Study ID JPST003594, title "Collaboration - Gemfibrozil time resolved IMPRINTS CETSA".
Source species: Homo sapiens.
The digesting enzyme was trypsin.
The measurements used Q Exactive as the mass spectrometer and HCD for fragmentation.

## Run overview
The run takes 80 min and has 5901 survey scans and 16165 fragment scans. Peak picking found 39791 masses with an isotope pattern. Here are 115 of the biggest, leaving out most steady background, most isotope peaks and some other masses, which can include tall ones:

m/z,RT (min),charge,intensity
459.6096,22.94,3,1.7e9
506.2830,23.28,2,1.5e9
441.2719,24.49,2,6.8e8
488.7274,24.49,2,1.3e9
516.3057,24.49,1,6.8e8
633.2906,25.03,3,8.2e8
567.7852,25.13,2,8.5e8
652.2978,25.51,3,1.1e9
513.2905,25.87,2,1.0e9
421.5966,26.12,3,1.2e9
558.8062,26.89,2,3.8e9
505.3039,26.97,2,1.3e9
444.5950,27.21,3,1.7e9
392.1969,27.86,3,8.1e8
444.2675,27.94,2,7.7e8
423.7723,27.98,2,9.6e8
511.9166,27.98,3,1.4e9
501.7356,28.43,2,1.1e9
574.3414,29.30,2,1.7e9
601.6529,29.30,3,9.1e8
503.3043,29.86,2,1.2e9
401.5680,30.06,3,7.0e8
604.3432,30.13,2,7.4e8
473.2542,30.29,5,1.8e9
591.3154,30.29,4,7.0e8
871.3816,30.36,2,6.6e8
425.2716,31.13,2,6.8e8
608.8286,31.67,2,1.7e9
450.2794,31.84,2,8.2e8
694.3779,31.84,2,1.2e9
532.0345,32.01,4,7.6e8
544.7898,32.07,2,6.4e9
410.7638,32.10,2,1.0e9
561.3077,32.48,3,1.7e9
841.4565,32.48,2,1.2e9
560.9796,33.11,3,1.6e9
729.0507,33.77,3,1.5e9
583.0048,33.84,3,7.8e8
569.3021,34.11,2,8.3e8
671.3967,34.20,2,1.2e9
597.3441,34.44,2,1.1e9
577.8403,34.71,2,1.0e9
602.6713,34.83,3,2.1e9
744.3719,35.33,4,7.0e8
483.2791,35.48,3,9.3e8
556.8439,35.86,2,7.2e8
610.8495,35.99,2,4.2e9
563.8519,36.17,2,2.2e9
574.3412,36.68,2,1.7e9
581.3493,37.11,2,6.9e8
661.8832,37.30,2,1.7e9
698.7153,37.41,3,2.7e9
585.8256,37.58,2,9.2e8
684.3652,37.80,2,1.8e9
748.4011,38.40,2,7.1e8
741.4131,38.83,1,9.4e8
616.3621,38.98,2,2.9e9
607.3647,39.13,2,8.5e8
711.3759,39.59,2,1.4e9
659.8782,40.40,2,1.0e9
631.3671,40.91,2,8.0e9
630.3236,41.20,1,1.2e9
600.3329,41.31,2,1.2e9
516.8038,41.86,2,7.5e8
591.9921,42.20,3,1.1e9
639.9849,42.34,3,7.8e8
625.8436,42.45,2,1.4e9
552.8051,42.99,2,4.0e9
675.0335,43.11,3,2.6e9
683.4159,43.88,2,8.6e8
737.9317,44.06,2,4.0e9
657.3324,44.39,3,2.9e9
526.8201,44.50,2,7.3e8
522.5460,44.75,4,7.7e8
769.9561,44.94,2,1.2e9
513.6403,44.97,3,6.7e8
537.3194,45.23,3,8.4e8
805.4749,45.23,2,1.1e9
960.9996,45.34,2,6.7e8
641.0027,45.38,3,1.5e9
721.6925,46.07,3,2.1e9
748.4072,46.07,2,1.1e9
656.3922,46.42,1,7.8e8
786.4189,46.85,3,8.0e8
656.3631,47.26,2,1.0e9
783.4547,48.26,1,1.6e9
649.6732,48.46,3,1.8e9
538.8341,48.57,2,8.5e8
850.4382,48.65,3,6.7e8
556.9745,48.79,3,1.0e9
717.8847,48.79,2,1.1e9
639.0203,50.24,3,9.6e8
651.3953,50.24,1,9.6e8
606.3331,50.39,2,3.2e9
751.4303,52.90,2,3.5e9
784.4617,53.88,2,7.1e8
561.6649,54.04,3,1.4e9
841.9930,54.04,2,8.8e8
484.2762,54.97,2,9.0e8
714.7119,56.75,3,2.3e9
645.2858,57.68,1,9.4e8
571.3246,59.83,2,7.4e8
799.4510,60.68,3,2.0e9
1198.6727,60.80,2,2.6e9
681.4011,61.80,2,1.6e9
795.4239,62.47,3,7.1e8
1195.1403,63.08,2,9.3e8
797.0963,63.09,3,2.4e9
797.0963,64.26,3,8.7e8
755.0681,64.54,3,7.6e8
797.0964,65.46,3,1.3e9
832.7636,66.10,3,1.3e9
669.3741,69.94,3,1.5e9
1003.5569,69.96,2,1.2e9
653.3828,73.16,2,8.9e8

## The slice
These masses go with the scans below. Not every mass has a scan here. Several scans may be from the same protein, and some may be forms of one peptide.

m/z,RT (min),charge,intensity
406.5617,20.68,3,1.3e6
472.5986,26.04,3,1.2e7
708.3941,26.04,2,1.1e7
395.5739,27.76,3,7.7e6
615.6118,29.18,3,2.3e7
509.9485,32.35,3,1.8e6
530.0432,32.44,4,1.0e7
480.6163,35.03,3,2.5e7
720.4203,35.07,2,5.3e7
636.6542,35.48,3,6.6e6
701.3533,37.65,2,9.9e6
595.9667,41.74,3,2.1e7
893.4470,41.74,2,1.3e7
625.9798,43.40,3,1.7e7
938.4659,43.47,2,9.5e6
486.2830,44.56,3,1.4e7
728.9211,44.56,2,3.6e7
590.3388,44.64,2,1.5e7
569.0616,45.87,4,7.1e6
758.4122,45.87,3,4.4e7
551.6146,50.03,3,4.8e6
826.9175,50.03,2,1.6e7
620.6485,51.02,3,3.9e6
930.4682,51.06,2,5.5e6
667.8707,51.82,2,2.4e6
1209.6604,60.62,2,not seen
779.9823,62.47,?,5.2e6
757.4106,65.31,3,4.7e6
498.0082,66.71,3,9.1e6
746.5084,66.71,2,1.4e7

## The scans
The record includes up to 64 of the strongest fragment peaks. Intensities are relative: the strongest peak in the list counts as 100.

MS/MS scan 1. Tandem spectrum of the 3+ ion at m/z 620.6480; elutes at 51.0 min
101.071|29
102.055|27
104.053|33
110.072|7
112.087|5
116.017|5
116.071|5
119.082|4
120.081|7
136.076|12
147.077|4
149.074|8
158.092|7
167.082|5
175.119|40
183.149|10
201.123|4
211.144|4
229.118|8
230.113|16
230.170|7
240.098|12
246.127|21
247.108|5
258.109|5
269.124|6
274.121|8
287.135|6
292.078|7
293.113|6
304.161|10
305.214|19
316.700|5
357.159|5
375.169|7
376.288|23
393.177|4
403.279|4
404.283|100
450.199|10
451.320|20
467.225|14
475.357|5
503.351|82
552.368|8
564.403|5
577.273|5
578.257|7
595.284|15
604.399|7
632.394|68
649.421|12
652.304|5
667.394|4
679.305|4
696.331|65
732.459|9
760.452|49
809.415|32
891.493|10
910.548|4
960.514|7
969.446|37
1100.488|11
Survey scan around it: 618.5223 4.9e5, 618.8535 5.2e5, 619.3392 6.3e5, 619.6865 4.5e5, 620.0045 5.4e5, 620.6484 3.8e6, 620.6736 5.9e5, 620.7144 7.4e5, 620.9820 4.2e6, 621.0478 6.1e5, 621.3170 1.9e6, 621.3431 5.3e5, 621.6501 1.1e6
Peptide candidates: {"[+304.2071]-VVEQMC[+57.0215]ITQYER": 0.99}
Fragment matches:
101.071,imm(Q)
102.055,imm(E)
104.053,imm(M)
112.087,imm(R-NH3)
136.076,imm(Y)
158.092,y1-NH3
175.119,y1
201.123,VE-CO internal
229.118,VE internal
230.113,TQ internal
240.098,EQ-H2O internal
246.127,C[+57.0215]I-CO internal
258.109,EQ internal
274.121,C[+57.0215]I internal
287.135,y2-NH3
292.078,MC[+57.0215] internal
293.113,YE internal
304.161,y2
305.214,intact tag
357.159,C[+57.0215]IT-H2O internal
375.169,C[+57.0215]IT internal
376.288,a1
393.177,TQY internal
404.283,b1
450.199,y3-NH3
467.225,y3
475.357,a2
503.351,b2
577.273,y4-H2O
578.257,y4-NH3
595.284,y4
604.399,a3
632.394,b3
696.331,y5
732.459,a4
760.452,b4
809.415,y6
891.493,b5
969.446,y7
1100.488,y8

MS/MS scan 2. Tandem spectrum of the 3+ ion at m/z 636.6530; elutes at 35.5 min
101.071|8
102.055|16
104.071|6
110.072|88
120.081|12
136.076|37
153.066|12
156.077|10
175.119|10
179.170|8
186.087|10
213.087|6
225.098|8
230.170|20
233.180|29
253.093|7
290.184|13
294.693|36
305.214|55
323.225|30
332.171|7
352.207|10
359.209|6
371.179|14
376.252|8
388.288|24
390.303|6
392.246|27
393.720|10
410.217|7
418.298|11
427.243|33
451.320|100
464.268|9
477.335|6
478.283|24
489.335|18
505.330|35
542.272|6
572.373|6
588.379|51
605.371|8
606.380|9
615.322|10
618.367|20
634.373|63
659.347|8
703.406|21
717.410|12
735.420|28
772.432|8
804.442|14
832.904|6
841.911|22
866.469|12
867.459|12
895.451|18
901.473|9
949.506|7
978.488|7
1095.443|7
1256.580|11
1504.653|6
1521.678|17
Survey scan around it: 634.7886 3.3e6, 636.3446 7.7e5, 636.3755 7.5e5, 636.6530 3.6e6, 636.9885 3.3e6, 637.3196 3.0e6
Peptide candidates: {"[+304.2071]-SLETC[+57.0215]M[+15.9949]YDHK[+304.2071]": 0.99}
Fragment matches:
102.055,imm(E)
110.072,imm(H)
136.076,imm(Y)
225.098,DH-CO internal
253.093,DH internal
294.693,y2++
305.214,intact tag
352.207,y3++
392.246,b1
451.320,y1
477.335,a2
505.330,b2
588.379,y2
606.380,a3
615.322,precursor-CH4SO+++
634.373,b3
703.406,y3
717.410,b4-H2O
735.420,b4
866.469,y4
867.459,a5
895.451,b5
949.506,y5-CH4SO
978.488,b6-CH4SO
1256.580,y7-H2O

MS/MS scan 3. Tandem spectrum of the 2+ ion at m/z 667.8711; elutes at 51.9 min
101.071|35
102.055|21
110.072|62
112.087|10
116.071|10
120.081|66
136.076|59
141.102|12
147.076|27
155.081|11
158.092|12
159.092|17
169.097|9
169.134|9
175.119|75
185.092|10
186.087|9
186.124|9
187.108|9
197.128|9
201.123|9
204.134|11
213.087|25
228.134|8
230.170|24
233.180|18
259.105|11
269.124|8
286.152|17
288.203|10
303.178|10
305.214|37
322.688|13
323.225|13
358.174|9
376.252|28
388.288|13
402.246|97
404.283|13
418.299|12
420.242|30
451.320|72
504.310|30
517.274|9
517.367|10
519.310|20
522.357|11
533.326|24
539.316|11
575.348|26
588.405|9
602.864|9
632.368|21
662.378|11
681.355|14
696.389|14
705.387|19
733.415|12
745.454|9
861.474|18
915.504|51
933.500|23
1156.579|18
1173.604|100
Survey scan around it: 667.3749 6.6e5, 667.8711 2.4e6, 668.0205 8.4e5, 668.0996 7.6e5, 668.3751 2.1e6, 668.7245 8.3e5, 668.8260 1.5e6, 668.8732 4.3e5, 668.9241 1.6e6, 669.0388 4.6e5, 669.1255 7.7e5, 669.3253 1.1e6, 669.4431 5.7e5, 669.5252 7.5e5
Peptide candidates: {"[+304.2071]-DVWIDVQR": 0.99}
Fragment matches:
101.071,imm(Q)
112.087,imm(R-NH3)
158.092,y1-NH3
159.092,imm(W)
175.119,y1
286.152,y2-NH3
303.178,y2
305.214,intact tag
402.246,y3
420.242,b1
517.274,y4
519.310,b2
705.387,b3
915.504,y7
933.500,b5

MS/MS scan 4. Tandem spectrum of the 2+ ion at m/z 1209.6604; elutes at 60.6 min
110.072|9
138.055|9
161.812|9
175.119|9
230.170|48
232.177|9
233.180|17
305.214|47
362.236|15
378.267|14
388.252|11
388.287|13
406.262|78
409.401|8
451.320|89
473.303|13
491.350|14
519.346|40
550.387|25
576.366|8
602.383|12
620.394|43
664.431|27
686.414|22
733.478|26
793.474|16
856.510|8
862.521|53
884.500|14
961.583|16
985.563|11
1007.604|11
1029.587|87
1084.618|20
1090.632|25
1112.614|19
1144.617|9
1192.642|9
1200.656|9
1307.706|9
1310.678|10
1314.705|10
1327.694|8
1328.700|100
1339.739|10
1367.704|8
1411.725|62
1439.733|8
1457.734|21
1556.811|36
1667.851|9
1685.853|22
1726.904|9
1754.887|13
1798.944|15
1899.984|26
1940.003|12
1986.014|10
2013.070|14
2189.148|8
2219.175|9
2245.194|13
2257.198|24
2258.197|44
Peptide candidates: {"[+304.2071]-TITLEVEPSDTIENVK[+304.2071], carrying a sodium ion in place of a proton (+21.982 Da) at an undetermined site": 0.90}
Fragment matches:
305.214,intact tag
378.267,a1
406.262,b1
451.320,y1
491.350,a2
519.346,b2
550.387,y2
602.383,b3-H2O
620.394,b3
664.431,y3
733.478,b4
793.474,y4
862.521,b5
961.583,b6
1007.604,y6
1090.632,b7
1144.617,y7
1200.656,precursor-H2O++
1310.678,y9-H2O
1328.700,y9
1411.725,b10
1439.733,y10-H2O
1457.734,y10
1556.811,y11
1667.851,y12-H2O
1685.853,y12
1726.904,a13
1754.887,b13
1798.944,y13
1899.984,y14
2013.070,y15

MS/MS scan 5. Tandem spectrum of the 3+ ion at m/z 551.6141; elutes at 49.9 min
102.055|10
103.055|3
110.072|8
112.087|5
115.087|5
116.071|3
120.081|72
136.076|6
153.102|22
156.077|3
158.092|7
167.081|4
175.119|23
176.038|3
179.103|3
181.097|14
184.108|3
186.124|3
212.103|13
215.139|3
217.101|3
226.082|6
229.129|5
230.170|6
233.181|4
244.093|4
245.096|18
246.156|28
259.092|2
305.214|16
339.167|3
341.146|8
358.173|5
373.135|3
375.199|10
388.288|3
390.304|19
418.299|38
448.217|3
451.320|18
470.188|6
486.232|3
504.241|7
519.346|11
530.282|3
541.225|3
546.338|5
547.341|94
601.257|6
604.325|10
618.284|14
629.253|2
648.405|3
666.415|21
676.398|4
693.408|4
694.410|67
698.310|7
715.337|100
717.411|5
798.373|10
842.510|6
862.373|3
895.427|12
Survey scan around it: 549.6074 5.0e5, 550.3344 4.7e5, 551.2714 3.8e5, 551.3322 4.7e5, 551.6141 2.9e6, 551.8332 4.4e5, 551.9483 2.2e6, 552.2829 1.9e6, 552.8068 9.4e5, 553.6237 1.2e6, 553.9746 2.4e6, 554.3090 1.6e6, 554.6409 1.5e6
Peptide candidates: {"[+304.2071]-IEFPM[+15.9949]PNEEAR": 0.99}
Fragment matches:
102.055,imm(E)
112.087,imm(R-NH3)
120.081,imm(F)
158.092,y1-NH3
175.119,y1
184.108,PN-CO internal
212.103,PN internal
217.101,PM[+15.9949]-CO internal
226.082,NE-H2O internal
229.129,y2-NH3
244.093,NE internal
245.096,PM[+15.9949] internal
246.156,y2
259.092,EE internal
305.214,intact tag
341.146,PNE internal
358.173,y6++
373.135,NEE internal
375.199,y3
390.304,a1
418.299,b1
470.188,PNEE internal
486.232,y4-H2O
504.241,y4
519.346,a2
530.282,precursor-CH4SO+++
541.225,PNEEA internal
547.341,b2
601.257,y5-NH3
618.284,y5
666.415,a3
676.398,b3-H2O
694.410,b3
698.310,y6-NH3
715.337,y6
798.373,y7-CH4SO
862.373,y7
895.427,y8-CH4SO

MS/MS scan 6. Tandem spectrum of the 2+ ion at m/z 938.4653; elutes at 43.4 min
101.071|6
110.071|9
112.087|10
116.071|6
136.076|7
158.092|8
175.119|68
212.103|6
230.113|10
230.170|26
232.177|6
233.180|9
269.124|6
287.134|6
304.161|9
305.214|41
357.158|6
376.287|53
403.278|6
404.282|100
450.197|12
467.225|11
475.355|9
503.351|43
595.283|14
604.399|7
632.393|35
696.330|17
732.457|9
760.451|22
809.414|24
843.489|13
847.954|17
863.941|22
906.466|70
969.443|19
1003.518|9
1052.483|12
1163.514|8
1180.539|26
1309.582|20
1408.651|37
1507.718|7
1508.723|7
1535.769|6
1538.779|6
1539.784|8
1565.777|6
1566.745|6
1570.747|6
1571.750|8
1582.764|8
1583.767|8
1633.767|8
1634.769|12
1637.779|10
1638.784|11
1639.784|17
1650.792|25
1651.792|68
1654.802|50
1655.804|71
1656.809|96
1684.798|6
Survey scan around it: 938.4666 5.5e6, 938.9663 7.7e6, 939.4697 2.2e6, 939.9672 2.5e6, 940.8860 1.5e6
Compared with scan 1, the neutral mass is about 15.99 Da heavier. The peaks in common include scan 1's b4, y1, y2, y3, y4, y5, y6 and y7.
Peptide candidates: {"[+304.2071]-VVEQM[+15.9949]C[+57.0215]ITQYER": 0.99}
Fragment matches:
101.071,imm(Q)
112.087,imm(R-NH3)
136.076,imm(Y)
158.092,y1-NH3
175.119,y1
287.134,y2-NH3
304.161,y2
305.214,intact tag
376.287,a1
404.282,b1
450.197,y3-NH3
467.225,y3
475.355,a2
503.351,b2
595.283,y4
604.399,a3
632.393,b3
696.330,y5
732.457,a4
760.451,b4
809.414,y6
843.489,b5-CH4SO
906.466,precursor-CH4SO++
969.443,y7
1003.518,b6-CH4SO
1052.483,y8-CH4SO
1180.539,y9-CH4SO
1309.582,y10-CH4SO
1408.651,y11-CH4SO
1684.798,b11-NH3

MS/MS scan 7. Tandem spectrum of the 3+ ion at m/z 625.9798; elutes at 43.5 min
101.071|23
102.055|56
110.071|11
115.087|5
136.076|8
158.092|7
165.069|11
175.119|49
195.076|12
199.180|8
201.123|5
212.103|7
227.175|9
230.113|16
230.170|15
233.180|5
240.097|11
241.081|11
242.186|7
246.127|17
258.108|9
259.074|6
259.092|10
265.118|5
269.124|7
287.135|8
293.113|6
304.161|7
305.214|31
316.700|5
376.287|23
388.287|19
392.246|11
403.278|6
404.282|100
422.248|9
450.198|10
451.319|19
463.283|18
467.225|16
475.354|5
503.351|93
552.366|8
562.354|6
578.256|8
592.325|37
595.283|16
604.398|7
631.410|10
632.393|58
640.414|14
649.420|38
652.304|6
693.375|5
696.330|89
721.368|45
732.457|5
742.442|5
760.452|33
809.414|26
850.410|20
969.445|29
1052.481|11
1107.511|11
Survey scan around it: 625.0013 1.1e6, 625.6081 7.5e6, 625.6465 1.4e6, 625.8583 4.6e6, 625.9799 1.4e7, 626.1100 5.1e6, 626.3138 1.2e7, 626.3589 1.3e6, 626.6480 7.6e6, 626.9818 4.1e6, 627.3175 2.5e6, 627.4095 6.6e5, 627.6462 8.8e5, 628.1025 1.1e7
The same neutral mass as scan 6, at another charge and at about the same time. Recurring here: that scan's b4, y1, y2, y3, y4, y5, y6 and y7.
Peptide candidates: {"[+304.2071]-VVEQM[+15.9949]C[+57.0215]ITQYER": 0.99}
Fragment matches:
101.071,imm(Q)
102.055,imm(E)
136.076,imm(Y)
158.092,y1-NH3
175.119,y1
212.103,TQ-H2O internal
230.113,TQ internal
240.097,EQ-H2O internal
258.108,EQ internal
265.118,YE-CO internal
287.135,y2-NH3
293.113,YE internal
304.161,y2
305.214,intact tag
376.287,a1
404.282,b1
450.198,y3-NH3
467.225,y3
475.354,a2
503.351,b2
578.256,y4-NH3
595.283,y4
604.398,a3
632.393,b3
696.330,y5
732.457,a4
742.442,b4-H2O
760.452,b4
809.414,y6
969.445,y7
1052.481,y8-CH4SO

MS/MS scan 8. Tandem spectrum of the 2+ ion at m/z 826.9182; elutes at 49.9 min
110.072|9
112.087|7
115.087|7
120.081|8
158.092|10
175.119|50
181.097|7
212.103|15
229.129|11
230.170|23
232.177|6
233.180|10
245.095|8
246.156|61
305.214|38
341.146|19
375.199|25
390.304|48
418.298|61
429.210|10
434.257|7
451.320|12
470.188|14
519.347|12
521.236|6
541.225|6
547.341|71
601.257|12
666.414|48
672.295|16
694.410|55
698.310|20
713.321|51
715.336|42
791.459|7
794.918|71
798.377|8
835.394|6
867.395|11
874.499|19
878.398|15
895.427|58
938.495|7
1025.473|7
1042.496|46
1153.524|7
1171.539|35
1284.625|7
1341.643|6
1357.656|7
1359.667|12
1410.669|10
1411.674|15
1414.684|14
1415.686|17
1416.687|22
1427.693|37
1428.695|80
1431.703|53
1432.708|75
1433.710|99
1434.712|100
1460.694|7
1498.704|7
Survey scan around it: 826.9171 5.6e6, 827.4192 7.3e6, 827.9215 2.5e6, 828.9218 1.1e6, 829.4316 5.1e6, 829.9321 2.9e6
The same neutral mass as scan 5, at another charge and at about the same time. Recurring here: that scan's b1, b2, b3, y1, y2, y3 and y6.
Peptide candidates: {"[+304.2071]-IEFPM[+15.9949]PNEEAR": 0.99}
Fragment matches:
112.087,imm(R-NH3)
120.081,imm(F)
158.092,y1-NH3
175.119,y1
229.129,y2-NH3
246.156,y2
305.214,intact tag
341.146,PNE internal
375.199,y3
390.304,a1
418.298,b1
470.188,PNEE internal
519.347,a2
541.225,PNEEA internal
547.341,b2
601.257,y5-NH3
666.414,a3
694.410,b3
698.310,y6-NH3
715.336,y6
791.459,b4
794.918,precursor-CH4SO++
798.377,y7-CH4SO
874.499,b5-CH4SO
895.427,y8-CH4SO
938.495,b5
1042.496,y9-CH4SO
1171.539,y10-CH4SO
1460.694,b10-H2O

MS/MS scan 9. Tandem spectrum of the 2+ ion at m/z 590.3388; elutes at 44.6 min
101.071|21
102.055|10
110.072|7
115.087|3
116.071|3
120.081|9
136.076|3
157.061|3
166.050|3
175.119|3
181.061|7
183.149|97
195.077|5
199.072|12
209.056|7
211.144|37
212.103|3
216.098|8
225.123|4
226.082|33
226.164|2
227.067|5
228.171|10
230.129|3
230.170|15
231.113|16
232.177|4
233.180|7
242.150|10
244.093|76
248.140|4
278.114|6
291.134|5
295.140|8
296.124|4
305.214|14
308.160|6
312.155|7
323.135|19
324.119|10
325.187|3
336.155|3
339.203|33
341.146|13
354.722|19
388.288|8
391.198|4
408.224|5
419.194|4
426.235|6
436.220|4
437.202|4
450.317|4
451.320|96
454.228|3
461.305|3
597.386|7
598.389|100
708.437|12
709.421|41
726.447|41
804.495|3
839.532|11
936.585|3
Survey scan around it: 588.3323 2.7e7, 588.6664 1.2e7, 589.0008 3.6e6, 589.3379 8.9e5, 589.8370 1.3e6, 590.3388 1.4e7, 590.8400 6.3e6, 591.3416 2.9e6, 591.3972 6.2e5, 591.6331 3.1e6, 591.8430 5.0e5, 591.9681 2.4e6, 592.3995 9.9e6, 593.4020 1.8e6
Peptide candidates: {"ENPLQFK[+304.2071]": 0.99}
Fragment matches:
101.071,imm(Q)
102.055,a1
120.081,imm(F)
183.149,PL-CO internal
211.144,PL internal
212.103,NP internal
216.098,a2
226.082,b2-H2O
227.067,b2-NH3
242.150,LQ internal
244.093,b2
305.214,intact tag
323.135,b3-H2O
324.119,b3-NH3
325.187,NPL internal
339.203,PLQ internal
341.146,b3
426.235,a4
436.220,b4-H2O
437.202,b4-NH3
451.320,y1
454.228,b4
598.389,y2
708.437,y3-H2O
709.421,y3-NH3
726.447,y3
839.532,y4
936.585,y5

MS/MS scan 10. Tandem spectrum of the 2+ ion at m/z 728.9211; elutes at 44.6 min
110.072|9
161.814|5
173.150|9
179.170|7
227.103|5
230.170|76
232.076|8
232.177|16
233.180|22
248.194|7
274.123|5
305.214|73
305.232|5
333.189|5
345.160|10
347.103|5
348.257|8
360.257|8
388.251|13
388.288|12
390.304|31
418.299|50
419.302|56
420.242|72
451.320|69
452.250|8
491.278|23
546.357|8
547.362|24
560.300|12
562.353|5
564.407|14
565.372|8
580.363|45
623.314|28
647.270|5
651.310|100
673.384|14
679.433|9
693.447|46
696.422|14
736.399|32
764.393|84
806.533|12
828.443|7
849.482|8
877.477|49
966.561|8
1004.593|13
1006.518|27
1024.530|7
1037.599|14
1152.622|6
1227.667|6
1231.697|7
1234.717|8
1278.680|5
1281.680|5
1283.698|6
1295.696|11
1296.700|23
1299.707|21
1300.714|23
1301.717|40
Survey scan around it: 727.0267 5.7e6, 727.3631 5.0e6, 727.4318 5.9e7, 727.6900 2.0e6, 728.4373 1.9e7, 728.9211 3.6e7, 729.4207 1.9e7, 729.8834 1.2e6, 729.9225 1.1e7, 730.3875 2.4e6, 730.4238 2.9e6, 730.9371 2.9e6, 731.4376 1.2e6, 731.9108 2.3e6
Peptide candidates: {"[+304.2071]-DAC[+57.0215]IIEK[+304.2071]": 0.99}
Fragment matches:
232.076,AC[+57.0215] internal
274.123,C[+57.0215]I internal
305.214,intact tag
345.160,AC[+57.0215]I internal
420.242,b1
451.320,y1
491.278,b2
562.353,y2-H2O
580.363,y2
623.314,a3
651.310,b3
693.447,y3
736.399,a4
764.393,b4
806.533,y4
849.482,a5
877.477,b5
966.561,y5
1006.518,b6
1037.599,y6

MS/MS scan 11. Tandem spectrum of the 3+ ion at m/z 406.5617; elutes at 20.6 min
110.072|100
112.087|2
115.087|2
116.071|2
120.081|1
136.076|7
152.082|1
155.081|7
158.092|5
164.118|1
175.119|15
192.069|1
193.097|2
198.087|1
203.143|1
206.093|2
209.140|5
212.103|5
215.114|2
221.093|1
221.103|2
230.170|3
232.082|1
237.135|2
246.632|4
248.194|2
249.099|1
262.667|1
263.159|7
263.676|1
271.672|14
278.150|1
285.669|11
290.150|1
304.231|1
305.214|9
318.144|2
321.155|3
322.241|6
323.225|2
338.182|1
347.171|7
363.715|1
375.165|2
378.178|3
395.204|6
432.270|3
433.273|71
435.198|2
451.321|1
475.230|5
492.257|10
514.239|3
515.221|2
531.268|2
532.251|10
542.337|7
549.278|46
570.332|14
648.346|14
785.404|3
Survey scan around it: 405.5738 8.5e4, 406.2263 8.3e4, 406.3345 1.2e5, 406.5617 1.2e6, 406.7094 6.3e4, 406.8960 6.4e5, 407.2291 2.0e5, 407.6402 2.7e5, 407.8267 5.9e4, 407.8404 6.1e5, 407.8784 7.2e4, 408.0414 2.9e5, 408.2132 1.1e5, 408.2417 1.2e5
Peptide candidates: {"[+304.2071]-QHVGPGYR": 0.99}
Fragment matches:
110.072,imm(H)
112.087,imm(R-NH3)
136.076,imm(Y)
155.081,GP internal
158.092,y1-NH3
175.119,y1
193.097,GY-CO internal
209.140,HV-CO internal
212.103,GPG internal
221.093,GY internal
237.135,HV internal
246.632,y4++
285.669,b2++
305.214,intact tag
318.144,PGY internal
321.155,y2-NH3
338.182,y2
363.715,b4++
375.165,GPGY internal
378.178,y3-NH3
395.204,y3
433.273,b1
475.230,y4-NH3
492.257,y4
532.251,y5-NH3
542.337,a2
549.278,y5
570.332,b2
648.346,y6
785.404,y7

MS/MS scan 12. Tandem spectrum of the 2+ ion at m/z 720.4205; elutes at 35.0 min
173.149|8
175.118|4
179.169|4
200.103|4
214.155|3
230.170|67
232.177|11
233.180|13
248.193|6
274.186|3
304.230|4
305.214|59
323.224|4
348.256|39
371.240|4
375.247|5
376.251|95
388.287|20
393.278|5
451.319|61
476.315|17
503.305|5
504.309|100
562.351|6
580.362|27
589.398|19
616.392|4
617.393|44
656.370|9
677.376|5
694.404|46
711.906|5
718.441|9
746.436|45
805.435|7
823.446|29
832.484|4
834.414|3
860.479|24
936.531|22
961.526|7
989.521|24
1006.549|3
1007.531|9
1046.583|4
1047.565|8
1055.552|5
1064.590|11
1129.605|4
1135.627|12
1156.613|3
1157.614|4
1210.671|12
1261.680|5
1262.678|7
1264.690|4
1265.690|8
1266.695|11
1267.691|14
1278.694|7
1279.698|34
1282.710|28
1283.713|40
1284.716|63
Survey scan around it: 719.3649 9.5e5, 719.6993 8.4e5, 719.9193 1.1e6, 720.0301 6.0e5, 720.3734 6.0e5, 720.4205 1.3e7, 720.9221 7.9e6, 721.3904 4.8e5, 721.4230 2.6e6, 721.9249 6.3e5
Peptide candidates: {"[+304.2071]-AQLENEK[+304.2071]": 0.99}
Fragment matches:
305.214,intact tag
348.256,a1
376.251,b1
451.319,y1
476.315,a2
504.309,b2
562.351,y2-H2O
580.362,y2
589.398,a3
617.393,b3
677.376,y3-NH3
694.404,y3
711.906,precursor-NH3++
718.441,a4
746.436,b4
805.435,y4-H2O
823.446,y4
832.484,a5
860.479,b5
936.531,y5
961.526,a6
989.521,b6
1046.583,y6-H2O
1047.565,y6-NH3
1064.590,y6

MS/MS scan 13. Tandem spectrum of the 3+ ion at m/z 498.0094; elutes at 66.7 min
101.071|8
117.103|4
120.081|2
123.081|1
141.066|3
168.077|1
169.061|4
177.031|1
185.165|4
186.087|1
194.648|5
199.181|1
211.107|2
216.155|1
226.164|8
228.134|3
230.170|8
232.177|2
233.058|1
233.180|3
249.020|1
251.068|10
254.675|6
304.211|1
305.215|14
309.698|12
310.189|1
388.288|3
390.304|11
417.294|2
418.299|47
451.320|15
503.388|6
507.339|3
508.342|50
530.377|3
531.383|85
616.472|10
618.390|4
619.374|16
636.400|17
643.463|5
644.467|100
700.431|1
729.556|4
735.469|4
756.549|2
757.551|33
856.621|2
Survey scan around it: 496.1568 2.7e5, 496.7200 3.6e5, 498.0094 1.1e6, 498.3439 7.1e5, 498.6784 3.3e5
Peptide candidates: {"[+304.2071]-LLLLVQGK[+304.2071]": 0.99}
Fragment matches:
101.071,imm(Q)
186.087,QG internal
226.164,y1++
228.134,VQ internal
254.675,y2++
305.215,intact tag
310.189,y3-NH3++
390.304,a1
418.299,b1
451.320,y1
503.388,a2
508.342,y2
531.383,b2
616.472,a3
618.390,y3-H2O
619.374,y3-NH3
636.400,y3
644.467,b3
729.556,a4
735.469,y4
757.551,b4
856.621,b5

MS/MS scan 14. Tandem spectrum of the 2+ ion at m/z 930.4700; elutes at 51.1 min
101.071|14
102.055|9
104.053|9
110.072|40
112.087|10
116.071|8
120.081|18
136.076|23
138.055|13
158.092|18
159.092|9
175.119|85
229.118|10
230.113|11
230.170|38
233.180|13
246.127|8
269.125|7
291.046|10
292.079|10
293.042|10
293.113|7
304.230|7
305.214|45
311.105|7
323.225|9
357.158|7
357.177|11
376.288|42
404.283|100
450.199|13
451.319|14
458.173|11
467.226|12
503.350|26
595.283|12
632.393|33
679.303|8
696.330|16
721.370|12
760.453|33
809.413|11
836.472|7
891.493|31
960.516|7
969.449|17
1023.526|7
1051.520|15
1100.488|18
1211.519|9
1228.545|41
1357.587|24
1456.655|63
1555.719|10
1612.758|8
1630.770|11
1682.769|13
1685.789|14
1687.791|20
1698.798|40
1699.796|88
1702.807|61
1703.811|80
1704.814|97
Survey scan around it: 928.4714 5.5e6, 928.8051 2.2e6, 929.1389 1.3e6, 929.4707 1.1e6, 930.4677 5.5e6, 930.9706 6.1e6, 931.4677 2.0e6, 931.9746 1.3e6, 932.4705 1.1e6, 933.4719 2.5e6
The same neutral mass as scan 1, in a different charge state and at about the same time. Recurring here: scan 1's b5, y1, y3, y4, y5, y6, y7 and y8.
Peptide candidates: {"[+304.2071]-VVEQMC[+57.0215]ITQYER": 0.99}
Fragment matches:
101.071,imm(Q)
102.055,imm(E)
104.053,imm(M)
112.087,imm(R-NH3)
136.076,imm(Y)
158.092,y1-NH3
175.119,y1
229.118,VE internal
230.113,TQ internal
292.079,MC[+57.0215] internal
293.113,YE internal
305.214,intact tag
357.177,VEQ internal
376.288,a1
404.283,b1
450.199,y3-NH3
467.226,y3
503.350,b2
595.283,y4
632.393,b3
679.303,y10++
696.330,y5
760.453,b4
809.413,y6
891.493,b5
969.449,y7
1023.526,a6
1051.520,b6
1100.488,y8
1211.519,y9-NH3
1228.545,y9
1357.587,y10
1456.655,y11

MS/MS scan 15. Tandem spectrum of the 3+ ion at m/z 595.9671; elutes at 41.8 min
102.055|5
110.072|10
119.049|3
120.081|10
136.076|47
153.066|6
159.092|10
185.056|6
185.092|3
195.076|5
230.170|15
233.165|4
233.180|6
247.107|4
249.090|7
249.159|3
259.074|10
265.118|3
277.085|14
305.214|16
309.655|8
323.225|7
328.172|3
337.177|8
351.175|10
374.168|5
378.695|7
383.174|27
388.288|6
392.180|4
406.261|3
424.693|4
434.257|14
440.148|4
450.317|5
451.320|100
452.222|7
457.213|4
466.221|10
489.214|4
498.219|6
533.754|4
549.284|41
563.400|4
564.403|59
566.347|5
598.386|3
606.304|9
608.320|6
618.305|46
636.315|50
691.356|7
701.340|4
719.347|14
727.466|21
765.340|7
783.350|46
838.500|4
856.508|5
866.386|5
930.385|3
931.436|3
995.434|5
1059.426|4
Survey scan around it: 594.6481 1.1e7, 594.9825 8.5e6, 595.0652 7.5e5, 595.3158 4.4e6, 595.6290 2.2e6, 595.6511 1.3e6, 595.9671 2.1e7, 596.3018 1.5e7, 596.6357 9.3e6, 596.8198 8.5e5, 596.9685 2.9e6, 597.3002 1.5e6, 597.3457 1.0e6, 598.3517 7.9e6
Peptide candidates: {"[+304.2071]-EDSM[+15.9949]M[+15.9949]EYLK[+304.2071]": 0.99}
Fragment matches:
102.055,imm(E)
136.076,imm(Y)
249.090,M[+15.9949]E-CO internal
259.074,M[+15.9949]E-H2O internal
277.085,M[+15.9949]E internal
305.214,intact tag
406.261,a1
434.257,b1
440.148,M[+15.9949]EY internal
451.320,y1
549.284,b2
564.403,y2
608.320,a3
618.305,b3-H2O
636.315,b3
719.347,b4-CH4SO
727.466,y3
765.340,b4-H2O
783.350,b4
838.500,y4-H2O
856.508,y4
866.386,b5-CH4SO
930.385,b5
995.434,b6-CH4SO
1059.426,b6

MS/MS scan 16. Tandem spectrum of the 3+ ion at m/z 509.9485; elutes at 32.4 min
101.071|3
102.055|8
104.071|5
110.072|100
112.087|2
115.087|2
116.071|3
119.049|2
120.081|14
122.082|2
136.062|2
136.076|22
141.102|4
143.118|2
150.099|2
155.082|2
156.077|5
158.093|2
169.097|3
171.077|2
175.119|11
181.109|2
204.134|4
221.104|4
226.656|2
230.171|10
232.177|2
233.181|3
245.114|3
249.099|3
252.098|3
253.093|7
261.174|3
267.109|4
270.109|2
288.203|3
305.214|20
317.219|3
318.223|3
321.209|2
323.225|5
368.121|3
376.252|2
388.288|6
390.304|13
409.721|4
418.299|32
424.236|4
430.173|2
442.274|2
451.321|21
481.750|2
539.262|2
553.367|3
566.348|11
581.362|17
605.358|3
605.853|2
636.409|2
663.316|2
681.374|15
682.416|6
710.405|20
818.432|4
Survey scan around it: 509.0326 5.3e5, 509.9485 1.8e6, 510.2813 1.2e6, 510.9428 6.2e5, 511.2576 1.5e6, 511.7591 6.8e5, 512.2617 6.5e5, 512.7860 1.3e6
Peptide candidates: {"[+304.2071]-IYEHDDK[+304.2071]": 0.99}
Fragment matches:
102.055,imm(E)
110.072,imm(H)
136.076,imm(Y)
249.099,EH-H2O internal
253.093,HD internal
267.109,EH internal
305.214,intact tag
368.121,HDD internal
390.304,a1
409.721,y4++
418.299,b1
424.236,b4++
430.173,YEH internal
451.321,y1
481.750,b5++
539.262,b6++
553.367,a2
566.348,y2
581.362,b2
681.374,y3
682.416,a3
710.405,b3
818.432,y4

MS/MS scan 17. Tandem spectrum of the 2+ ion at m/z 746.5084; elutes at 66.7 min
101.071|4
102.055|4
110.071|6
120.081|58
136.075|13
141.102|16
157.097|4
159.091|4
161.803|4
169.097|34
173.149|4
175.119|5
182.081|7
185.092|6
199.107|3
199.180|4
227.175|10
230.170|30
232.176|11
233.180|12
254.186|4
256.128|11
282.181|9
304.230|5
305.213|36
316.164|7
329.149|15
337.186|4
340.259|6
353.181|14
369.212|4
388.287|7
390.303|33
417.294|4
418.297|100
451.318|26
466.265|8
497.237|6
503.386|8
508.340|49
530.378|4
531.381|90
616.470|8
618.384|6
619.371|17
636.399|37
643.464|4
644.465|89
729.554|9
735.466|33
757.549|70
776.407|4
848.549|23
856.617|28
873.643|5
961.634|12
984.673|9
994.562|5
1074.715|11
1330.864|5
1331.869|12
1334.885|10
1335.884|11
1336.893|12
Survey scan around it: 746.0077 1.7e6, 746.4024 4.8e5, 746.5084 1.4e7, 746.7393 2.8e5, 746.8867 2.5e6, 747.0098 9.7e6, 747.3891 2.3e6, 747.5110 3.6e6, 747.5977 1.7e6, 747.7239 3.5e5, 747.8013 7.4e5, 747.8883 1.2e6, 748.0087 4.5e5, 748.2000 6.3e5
The same neutral mass as scan 13, at another charge and at about the same time. Shared peaks include that scan's b2, b3, b4, b5, y1, y2, y3 and y4.
Peptide candidates: {"[+304.2071]-LLLLVQGK[+304.2071]": 0.99}
Fragment matches:
101.071,imm(Q)
199.180,LL-CO internal
227.175,LL internal
305.213,intact tag
340.259,LLL internal
390.303,a1
418.297,b1
451.318,y1
503.386,a2
508.340,y2
531.381,b2
616.470,a3
618.384,y3-H2O
619.371,y3-NH3
636.399,y3
644.465,b3
729.554,a4
735.466,y4
757.549,b4
848.549,y5
856.617,b5
961.634,y6
984.673,b6
1074.715,y7

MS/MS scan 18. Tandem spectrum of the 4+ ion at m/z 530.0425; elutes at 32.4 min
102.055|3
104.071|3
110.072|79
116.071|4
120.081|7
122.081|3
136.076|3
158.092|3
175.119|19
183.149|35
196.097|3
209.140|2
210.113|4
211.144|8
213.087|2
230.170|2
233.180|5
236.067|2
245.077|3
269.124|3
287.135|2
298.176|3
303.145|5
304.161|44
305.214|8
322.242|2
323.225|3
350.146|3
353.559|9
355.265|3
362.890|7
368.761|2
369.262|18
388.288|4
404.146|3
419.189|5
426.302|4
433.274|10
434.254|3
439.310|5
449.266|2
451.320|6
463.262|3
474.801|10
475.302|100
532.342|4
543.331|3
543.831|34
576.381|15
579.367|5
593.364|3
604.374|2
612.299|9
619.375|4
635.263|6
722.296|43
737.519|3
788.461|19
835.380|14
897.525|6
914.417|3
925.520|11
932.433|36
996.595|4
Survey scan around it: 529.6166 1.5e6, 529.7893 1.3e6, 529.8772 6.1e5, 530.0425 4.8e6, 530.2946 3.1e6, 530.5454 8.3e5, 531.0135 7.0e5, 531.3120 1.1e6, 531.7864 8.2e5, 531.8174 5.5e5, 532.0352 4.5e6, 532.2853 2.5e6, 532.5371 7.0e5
Peptide candidates: {"[+304.2071]-K[+304.2071]PDHVPISSEDER": 0.99}
Fragment matches:
102.055,imm(E)
110.072,imm(H)
158.092,y1-NH3
175.119,y1
183.149,PI-CO internal
211.144,PI internal
213.087,PD internal
245.077,ED internal
287.135,y2-NH3
298.176,PIS internal
304.161,y2
305.214,intact tag
350.146,PDH internal
362.890,b4+++
369.262,b1++
419.189,y3
475.302,b3++
543.831,b4++
593.364,b5++
635.263,y5
722.296,y6
737.519,b1
835.380,y7
914.417,y8-H2O
932.433,y8

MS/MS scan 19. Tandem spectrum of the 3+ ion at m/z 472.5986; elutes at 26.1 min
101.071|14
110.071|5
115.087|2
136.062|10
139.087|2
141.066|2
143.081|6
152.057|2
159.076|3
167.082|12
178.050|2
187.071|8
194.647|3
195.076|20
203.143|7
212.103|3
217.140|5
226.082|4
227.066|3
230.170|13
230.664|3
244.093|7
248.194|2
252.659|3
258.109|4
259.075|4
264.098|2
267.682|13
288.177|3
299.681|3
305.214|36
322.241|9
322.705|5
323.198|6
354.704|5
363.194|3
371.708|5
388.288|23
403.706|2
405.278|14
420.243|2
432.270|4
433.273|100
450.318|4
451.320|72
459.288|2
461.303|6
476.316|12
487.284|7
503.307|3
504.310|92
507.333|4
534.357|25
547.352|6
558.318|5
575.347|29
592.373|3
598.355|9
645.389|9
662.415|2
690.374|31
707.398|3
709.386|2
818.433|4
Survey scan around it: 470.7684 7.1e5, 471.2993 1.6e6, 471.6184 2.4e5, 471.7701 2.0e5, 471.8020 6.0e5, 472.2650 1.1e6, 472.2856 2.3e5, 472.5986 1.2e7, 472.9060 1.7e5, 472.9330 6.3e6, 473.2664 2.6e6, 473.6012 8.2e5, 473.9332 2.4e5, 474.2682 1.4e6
Peptide candidates: {"[+304.2071]-QAADQM[+15.9949]K[+304.2071]": 0.99}
Fragment matches:
101.071,imm(Q)
115.087,AA-CO internal
143.081,AA internal
159.076,AD-CO internal
187.071,AD internal
244.093,DQ internal
258.109,AAD internal
267.682,y2-CH4SO++
299.681,y2++
305.214,intact tag
405.278,a1
433.273,b1
451.320,y1
476.316,a2
487.284,b2-NH3
504.310,b2
534.357,y2-CH4SO
547.352,a3
558.318,b3-NH3
575.347,b3
598.355,y2
662.415,y3-CH4SO
690.374,b4
709.386,y3-NH3
818.433,b5

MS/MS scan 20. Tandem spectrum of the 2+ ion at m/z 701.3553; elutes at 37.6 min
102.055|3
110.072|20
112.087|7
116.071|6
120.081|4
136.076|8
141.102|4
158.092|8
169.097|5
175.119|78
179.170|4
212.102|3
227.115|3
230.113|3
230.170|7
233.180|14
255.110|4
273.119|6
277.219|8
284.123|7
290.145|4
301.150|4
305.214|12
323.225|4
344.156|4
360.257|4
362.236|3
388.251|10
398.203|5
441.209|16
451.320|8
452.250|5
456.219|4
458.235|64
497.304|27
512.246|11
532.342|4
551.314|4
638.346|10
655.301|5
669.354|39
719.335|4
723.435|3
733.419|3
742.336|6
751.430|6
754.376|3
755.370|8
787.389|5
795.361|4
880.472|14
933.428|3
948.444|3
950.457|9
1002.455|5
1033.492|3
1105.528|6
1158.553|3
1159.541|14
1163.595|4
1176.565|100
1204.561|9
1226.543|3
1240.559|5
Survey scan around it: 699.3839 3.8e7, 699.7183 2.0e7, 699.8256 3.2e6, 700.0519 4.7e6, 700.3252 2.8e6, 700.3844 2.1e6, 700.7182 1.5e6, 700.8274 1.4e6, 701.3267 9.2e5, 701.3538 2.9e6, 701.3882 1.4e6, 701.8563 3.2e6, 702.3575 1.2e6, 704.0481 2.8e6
Peptide candidates: {"[+304.2071]-M[+15.9949]YSIEPADR": 0.99}
Fragment matches:
102.055,imm(E)
112.087,imm(R-NH3)
136.076,imm(Y)
158.092,y1-NH3
175.119,y1
273.119,y2-NH3
284.123,PAD internal
290.145,y2
305.214,intact tag
344.156,y3-NH3
441.209,y4-NH3
452.250,b1
458.235,y4
551.314,b2-CH4SO
638.346,b3-CH4SO
669.354,precursor-CH4SO++
751.430,b4-CH4SO
787.389,y7
880.472,b5-CH4SO
933.428,y8-NH3
950.457,y8
1163.595,b8-CH4SO

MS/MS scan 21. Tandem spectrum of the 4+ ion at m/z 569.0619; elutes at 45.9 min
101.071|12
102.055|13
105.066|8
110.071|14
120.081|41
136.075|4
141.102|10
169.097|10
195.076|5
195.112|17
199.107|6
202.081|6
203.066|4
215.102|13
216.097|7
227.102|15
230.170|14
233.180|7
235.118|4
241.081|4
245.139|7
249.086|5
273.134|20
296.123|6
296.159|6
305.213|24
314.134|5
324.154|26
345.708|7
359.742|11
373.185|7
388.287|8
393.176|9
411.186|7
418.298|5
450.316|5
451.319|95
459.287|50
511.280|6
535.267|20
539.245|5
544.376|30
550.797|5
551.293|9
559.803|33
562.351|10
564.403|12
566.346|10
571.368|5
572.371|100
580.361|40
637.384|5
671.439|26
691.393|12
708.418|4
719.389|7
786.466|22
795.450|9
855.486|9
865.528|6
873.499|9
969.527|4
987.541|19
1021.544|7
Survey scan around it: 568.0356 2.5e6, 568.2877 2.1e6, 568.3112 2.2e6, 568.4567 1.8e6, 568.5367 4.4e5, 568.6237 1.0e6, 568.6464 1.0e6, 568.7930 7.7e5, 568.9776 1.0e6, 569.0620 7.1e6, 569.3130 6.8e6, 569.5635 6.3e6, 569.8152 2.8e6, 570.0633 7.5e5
Peptide candidates: {"[+304.2071]-PGLVDSNPAPPESQEK[+304.2071]": 0.99}
Fragment matches:
101.071,imm(Q)
102.055,imm(E)
141.102,PA-CO internal
169.097,PA internal
195.112,PP internal
199.107,PE-CO internal
202.081,SN internal
203.066,DS internal
215.102,VD internal
216.097,SQ internal
227.102,PE internal
296.123,PES-H2O internal
305.213,intact tag
314.134,PES internal
324.154,PPE internal
345.708,y3-H2O++
411.186,PPES internal
451.319,y1
459.287,b2
511.280,y6++
539.245,PPESQ internal
544.376,a3
550.797,y7-H2O++
551.293,y7-NH3++
559.803,y7++
562.351,y2-H2O
572.371,b3
580.361,y2
671.439,b4
691.393,y3-NH3
708.418,y3
786.466,b5
795.450,y4
855.486,b6-H2O
873.499,b6
969.527,b7-H2O
987.541,b7
1021.544,y6

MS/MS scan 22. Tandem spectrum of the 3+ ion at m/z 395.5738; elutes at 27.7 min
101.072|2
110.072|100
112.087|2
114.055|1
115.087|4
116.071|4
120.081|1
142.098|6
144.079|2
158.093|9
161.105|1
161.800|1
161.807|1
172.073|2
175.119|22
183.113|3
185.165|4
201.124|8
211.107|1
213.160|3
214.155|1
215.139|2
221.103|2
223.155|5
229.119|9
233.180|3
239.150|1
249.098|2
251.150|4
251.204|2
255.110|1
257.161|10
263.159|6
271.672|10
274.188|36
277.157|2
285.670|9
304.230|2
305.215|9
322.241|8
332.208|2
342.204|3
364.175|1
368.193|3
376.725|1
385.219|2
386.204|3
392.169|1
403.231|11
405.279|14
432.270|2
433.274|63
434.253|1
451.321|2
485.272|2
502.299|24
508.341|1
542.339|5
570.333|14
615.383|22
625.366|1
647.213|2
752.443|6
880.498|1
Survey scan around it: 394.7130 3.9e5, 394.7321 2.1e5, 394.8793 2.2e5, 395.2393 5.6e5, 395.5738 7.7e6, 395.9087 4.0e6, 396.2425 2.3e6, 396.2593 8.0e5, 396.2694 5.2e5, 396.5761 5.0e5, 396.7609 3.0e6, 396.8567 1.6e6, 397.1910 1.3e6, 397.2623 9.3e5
Peptide candidates: {"[+304.2071]-QHLVEVR": 0.99}
Fragment matches:
101.072,imm(Q)
110.072,imm(H)
112.087,imm(R-NH3)
158.093,y1-NH3
175.119,y1
185.165,LV-CO internal
201.124,VE-CO internal
211.107,VE-H2O internal
213.160,LV internal
223.155,HL-CO internal
229.119,VE internal
251.150,HL internal
257.161,y2-NH3
274.188,y2
277.157,b2-NH3++
285.670,b2++
305.215,intact tag
342.204,LVE internal
376.725,y6++
385.219,y3-H2O
386.204,y3-NH3
403.231,y3
405.279,a1
433.274,b1
485.272,y4-NH3
502.299,y4
542.339,a2
570.333,b2
615.383,y5
752.443,y6

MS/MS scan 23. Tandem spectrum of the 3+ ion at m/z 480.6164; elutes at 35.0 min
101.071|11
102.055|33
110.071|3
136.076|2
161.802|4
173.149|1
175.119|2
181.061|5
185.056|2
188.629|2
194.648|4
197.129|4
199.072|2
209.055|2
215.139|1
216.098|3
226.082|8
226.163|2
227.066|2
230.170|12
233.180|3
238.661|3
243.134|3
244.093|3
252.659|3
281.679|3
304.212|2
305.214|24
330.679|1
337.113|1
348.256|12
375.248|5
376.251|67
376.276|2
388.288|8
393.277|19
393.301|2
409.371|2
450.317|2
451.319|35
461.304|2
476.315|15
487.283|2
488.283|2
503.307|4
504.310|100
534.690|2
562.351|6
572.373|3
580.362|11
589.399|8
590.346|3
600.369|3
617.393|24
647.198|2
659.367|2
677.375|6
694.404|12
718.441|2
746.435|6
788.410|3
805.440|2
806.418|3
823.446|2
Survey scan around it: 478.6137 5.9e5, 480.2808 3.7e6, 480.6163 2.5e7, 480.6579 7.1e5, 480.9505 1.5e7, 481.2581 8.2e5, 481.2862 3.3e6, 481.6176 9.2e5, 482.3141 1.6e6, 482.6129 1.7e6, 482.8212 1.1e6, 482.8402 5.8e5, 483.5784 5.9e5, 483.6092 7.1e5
Same neutral mass as scan 12, in a different charge state and at about the same time. Recurring here: scan 12's b1, b2, b3, b4, y1, y2, y3 and y4.
Peptide candidates: {"[+304.2071]-AQLENEK[+304.2071]": 0.99}
Fragment matches:
101.071,imm(Q)
102.055,imm(E)
215.139,LE-CO internal
216.098,EN-CO internal
226.082,EN-H2O internal
226.163,y1++
243.134,LE internal
244.093,EN internal
281.679,y2-H2O++
305.214,intact tag
348.256,a1
376.251,b1
451.319,y1
476.315,a2
487.283,b2-NH3
504.310,b2
562.351,y2-H2O
580.362,y2
589.399,a3
600.369,b3-NH3
617.393,b3
677.375,y3-NH3
694.404,y3
718.441,a4
746.435,b4
805.440,y4-H2O
806.418,y4-NH3
823.446,y4

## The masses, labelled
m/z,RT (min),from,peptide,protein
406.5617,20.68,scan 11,[+304.2071]-QHVGPGYR,NOL3
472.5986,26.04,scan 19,[+304.2071]-QAADQM[+15.9949]K[+304.2071],RDX
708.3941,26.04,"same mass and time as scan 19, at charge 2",[+304.2071]-QAADQM[+15.9949]K[+304.2071],RDX
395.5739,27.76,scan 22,[+304.2071]-QHLVEVR,DYNC1H1
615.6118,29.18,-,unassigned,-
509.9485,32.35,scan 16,[+304.2071]-IYEHDDK[+304.2071],RDX
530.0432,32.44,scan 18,[+304.2071]-K[+304.2071]PDHVPISSEDER,UBA6
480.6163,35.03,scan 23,[+304.2071]-AQLENEK[+304.2071],RDX (or a close relative)
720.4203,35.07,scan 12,[+304.2071]-AQLENEK[+304.2071],RDX (or a close relative)
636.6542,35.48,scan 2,[+304.2071]-SLETC[+57.0215]M[+15.9949]YDHK[+304.2071],DYNC1H1
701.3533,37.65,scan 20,[+304.2071]-M[+15.9949]YSIEPADR,UBA6
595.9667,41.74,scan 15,[+304.2071]-EDSM[+15.9949]M[+15.9949]EYLK[+304.2071],RDX
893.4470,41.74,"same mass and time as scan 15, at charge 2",[+304.2071]-EDSM[+15.9949]M[+15.9949]EYLK[+304.2071],RDX
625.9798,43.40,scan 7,[+304.2071]-VVEQM[+15.9949]C[+57.0215]ITQYER,PRNP
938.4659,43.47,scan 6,[+304.2071]-VVEQM[+15.9949]C[+57.0215]ITQYER,PRNP
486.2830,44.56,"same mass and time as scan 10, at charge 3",[+304.2071]-DAC[+57.0215]IIEK[+304.2071],COX17
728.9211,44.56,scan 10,[+304.2071]-DAC[+57.0215]IIEK[+304.2071],COX17
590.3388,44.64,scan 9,ENPLQFK[+304.2071],RDX (or a close relative)
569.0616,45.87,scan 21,[+304.2071]-PGLVDSNPAPPESQEK[+304.2071],COX17
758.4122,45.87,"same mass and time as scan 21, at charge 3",[+304.2071]-PGLVDSNPAPPESQEK[+304.2071],COX17
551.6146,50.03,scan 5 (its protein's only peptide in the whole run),[+304.2071]-IEFPM[+15.9949]PNEEAR,PSMC3 (rests on one peptide)
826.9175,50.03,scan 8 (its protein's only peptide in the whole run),[+304.2071]-IEFPM[+15.9949]PNEEAR,PSMC3 (rests on one peptide)
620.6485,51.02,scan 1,[+304.2071]-VVEQMC[+57.0215]ITQYER,PRNP
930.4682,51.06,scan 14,[+304.2071]-VVEQMC[+57.0215]ITQYER,PRNP
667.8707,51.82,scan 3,[+304.2071]-DVWIDVQR,DYNC1H1
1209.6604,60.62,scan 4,[+304.2071]-TITLEVEPSDTIENVK[+304.2071] with a sodium ion in place of a proton (+21.982 Da) (unlocalised),UBA52 (or a close relative)
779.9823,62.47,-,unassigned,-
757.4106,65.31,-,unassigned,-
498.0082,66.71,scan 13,[+304.2071]-LLLLVQGK[+304.2071],NOL3
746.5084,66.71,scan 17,[+304.2071]-LLLLVQGK[+304.2071],NOL3

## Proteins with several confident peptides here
- Scans 2, 3 and 22: 3 peptides of Cytoplasmic dynein 1 heavy chain 1 (DYNC1H1, Q14204). These scans cover residues 863-872, 1535-1542 and 3302-3308 of its 4646 residues.
- Scans 9, 12, 15, 16, 19 and 23: 5 peptides of Radixin (RDX, P35241). These scans cover residues 73-79, 185-193, 227-233, 321-327 and 406-412 of its 583 residues. 2 of the peptides could also come from a close relative.
- Scans 10 and 21: 2 peptides of Cytochrome c oxidase copper chaperone (COX17, Q14061). These scans cover residues 2-17 and 34-40 of its 63 residues.
- Scans 11, 13 and 17: 2 peptides of Nucleolar protein 3 (NOL3, O60936). These scans cover residues 61-68 and 94-101 of its 208 residues.
- Scans 18 and 20: 2 peptides of Ubiquitin-like modifier-activating enzyme 6 (UBA6, A0AVT1). These scans cover residues 810-822 and 872-880 of its 1052 residues.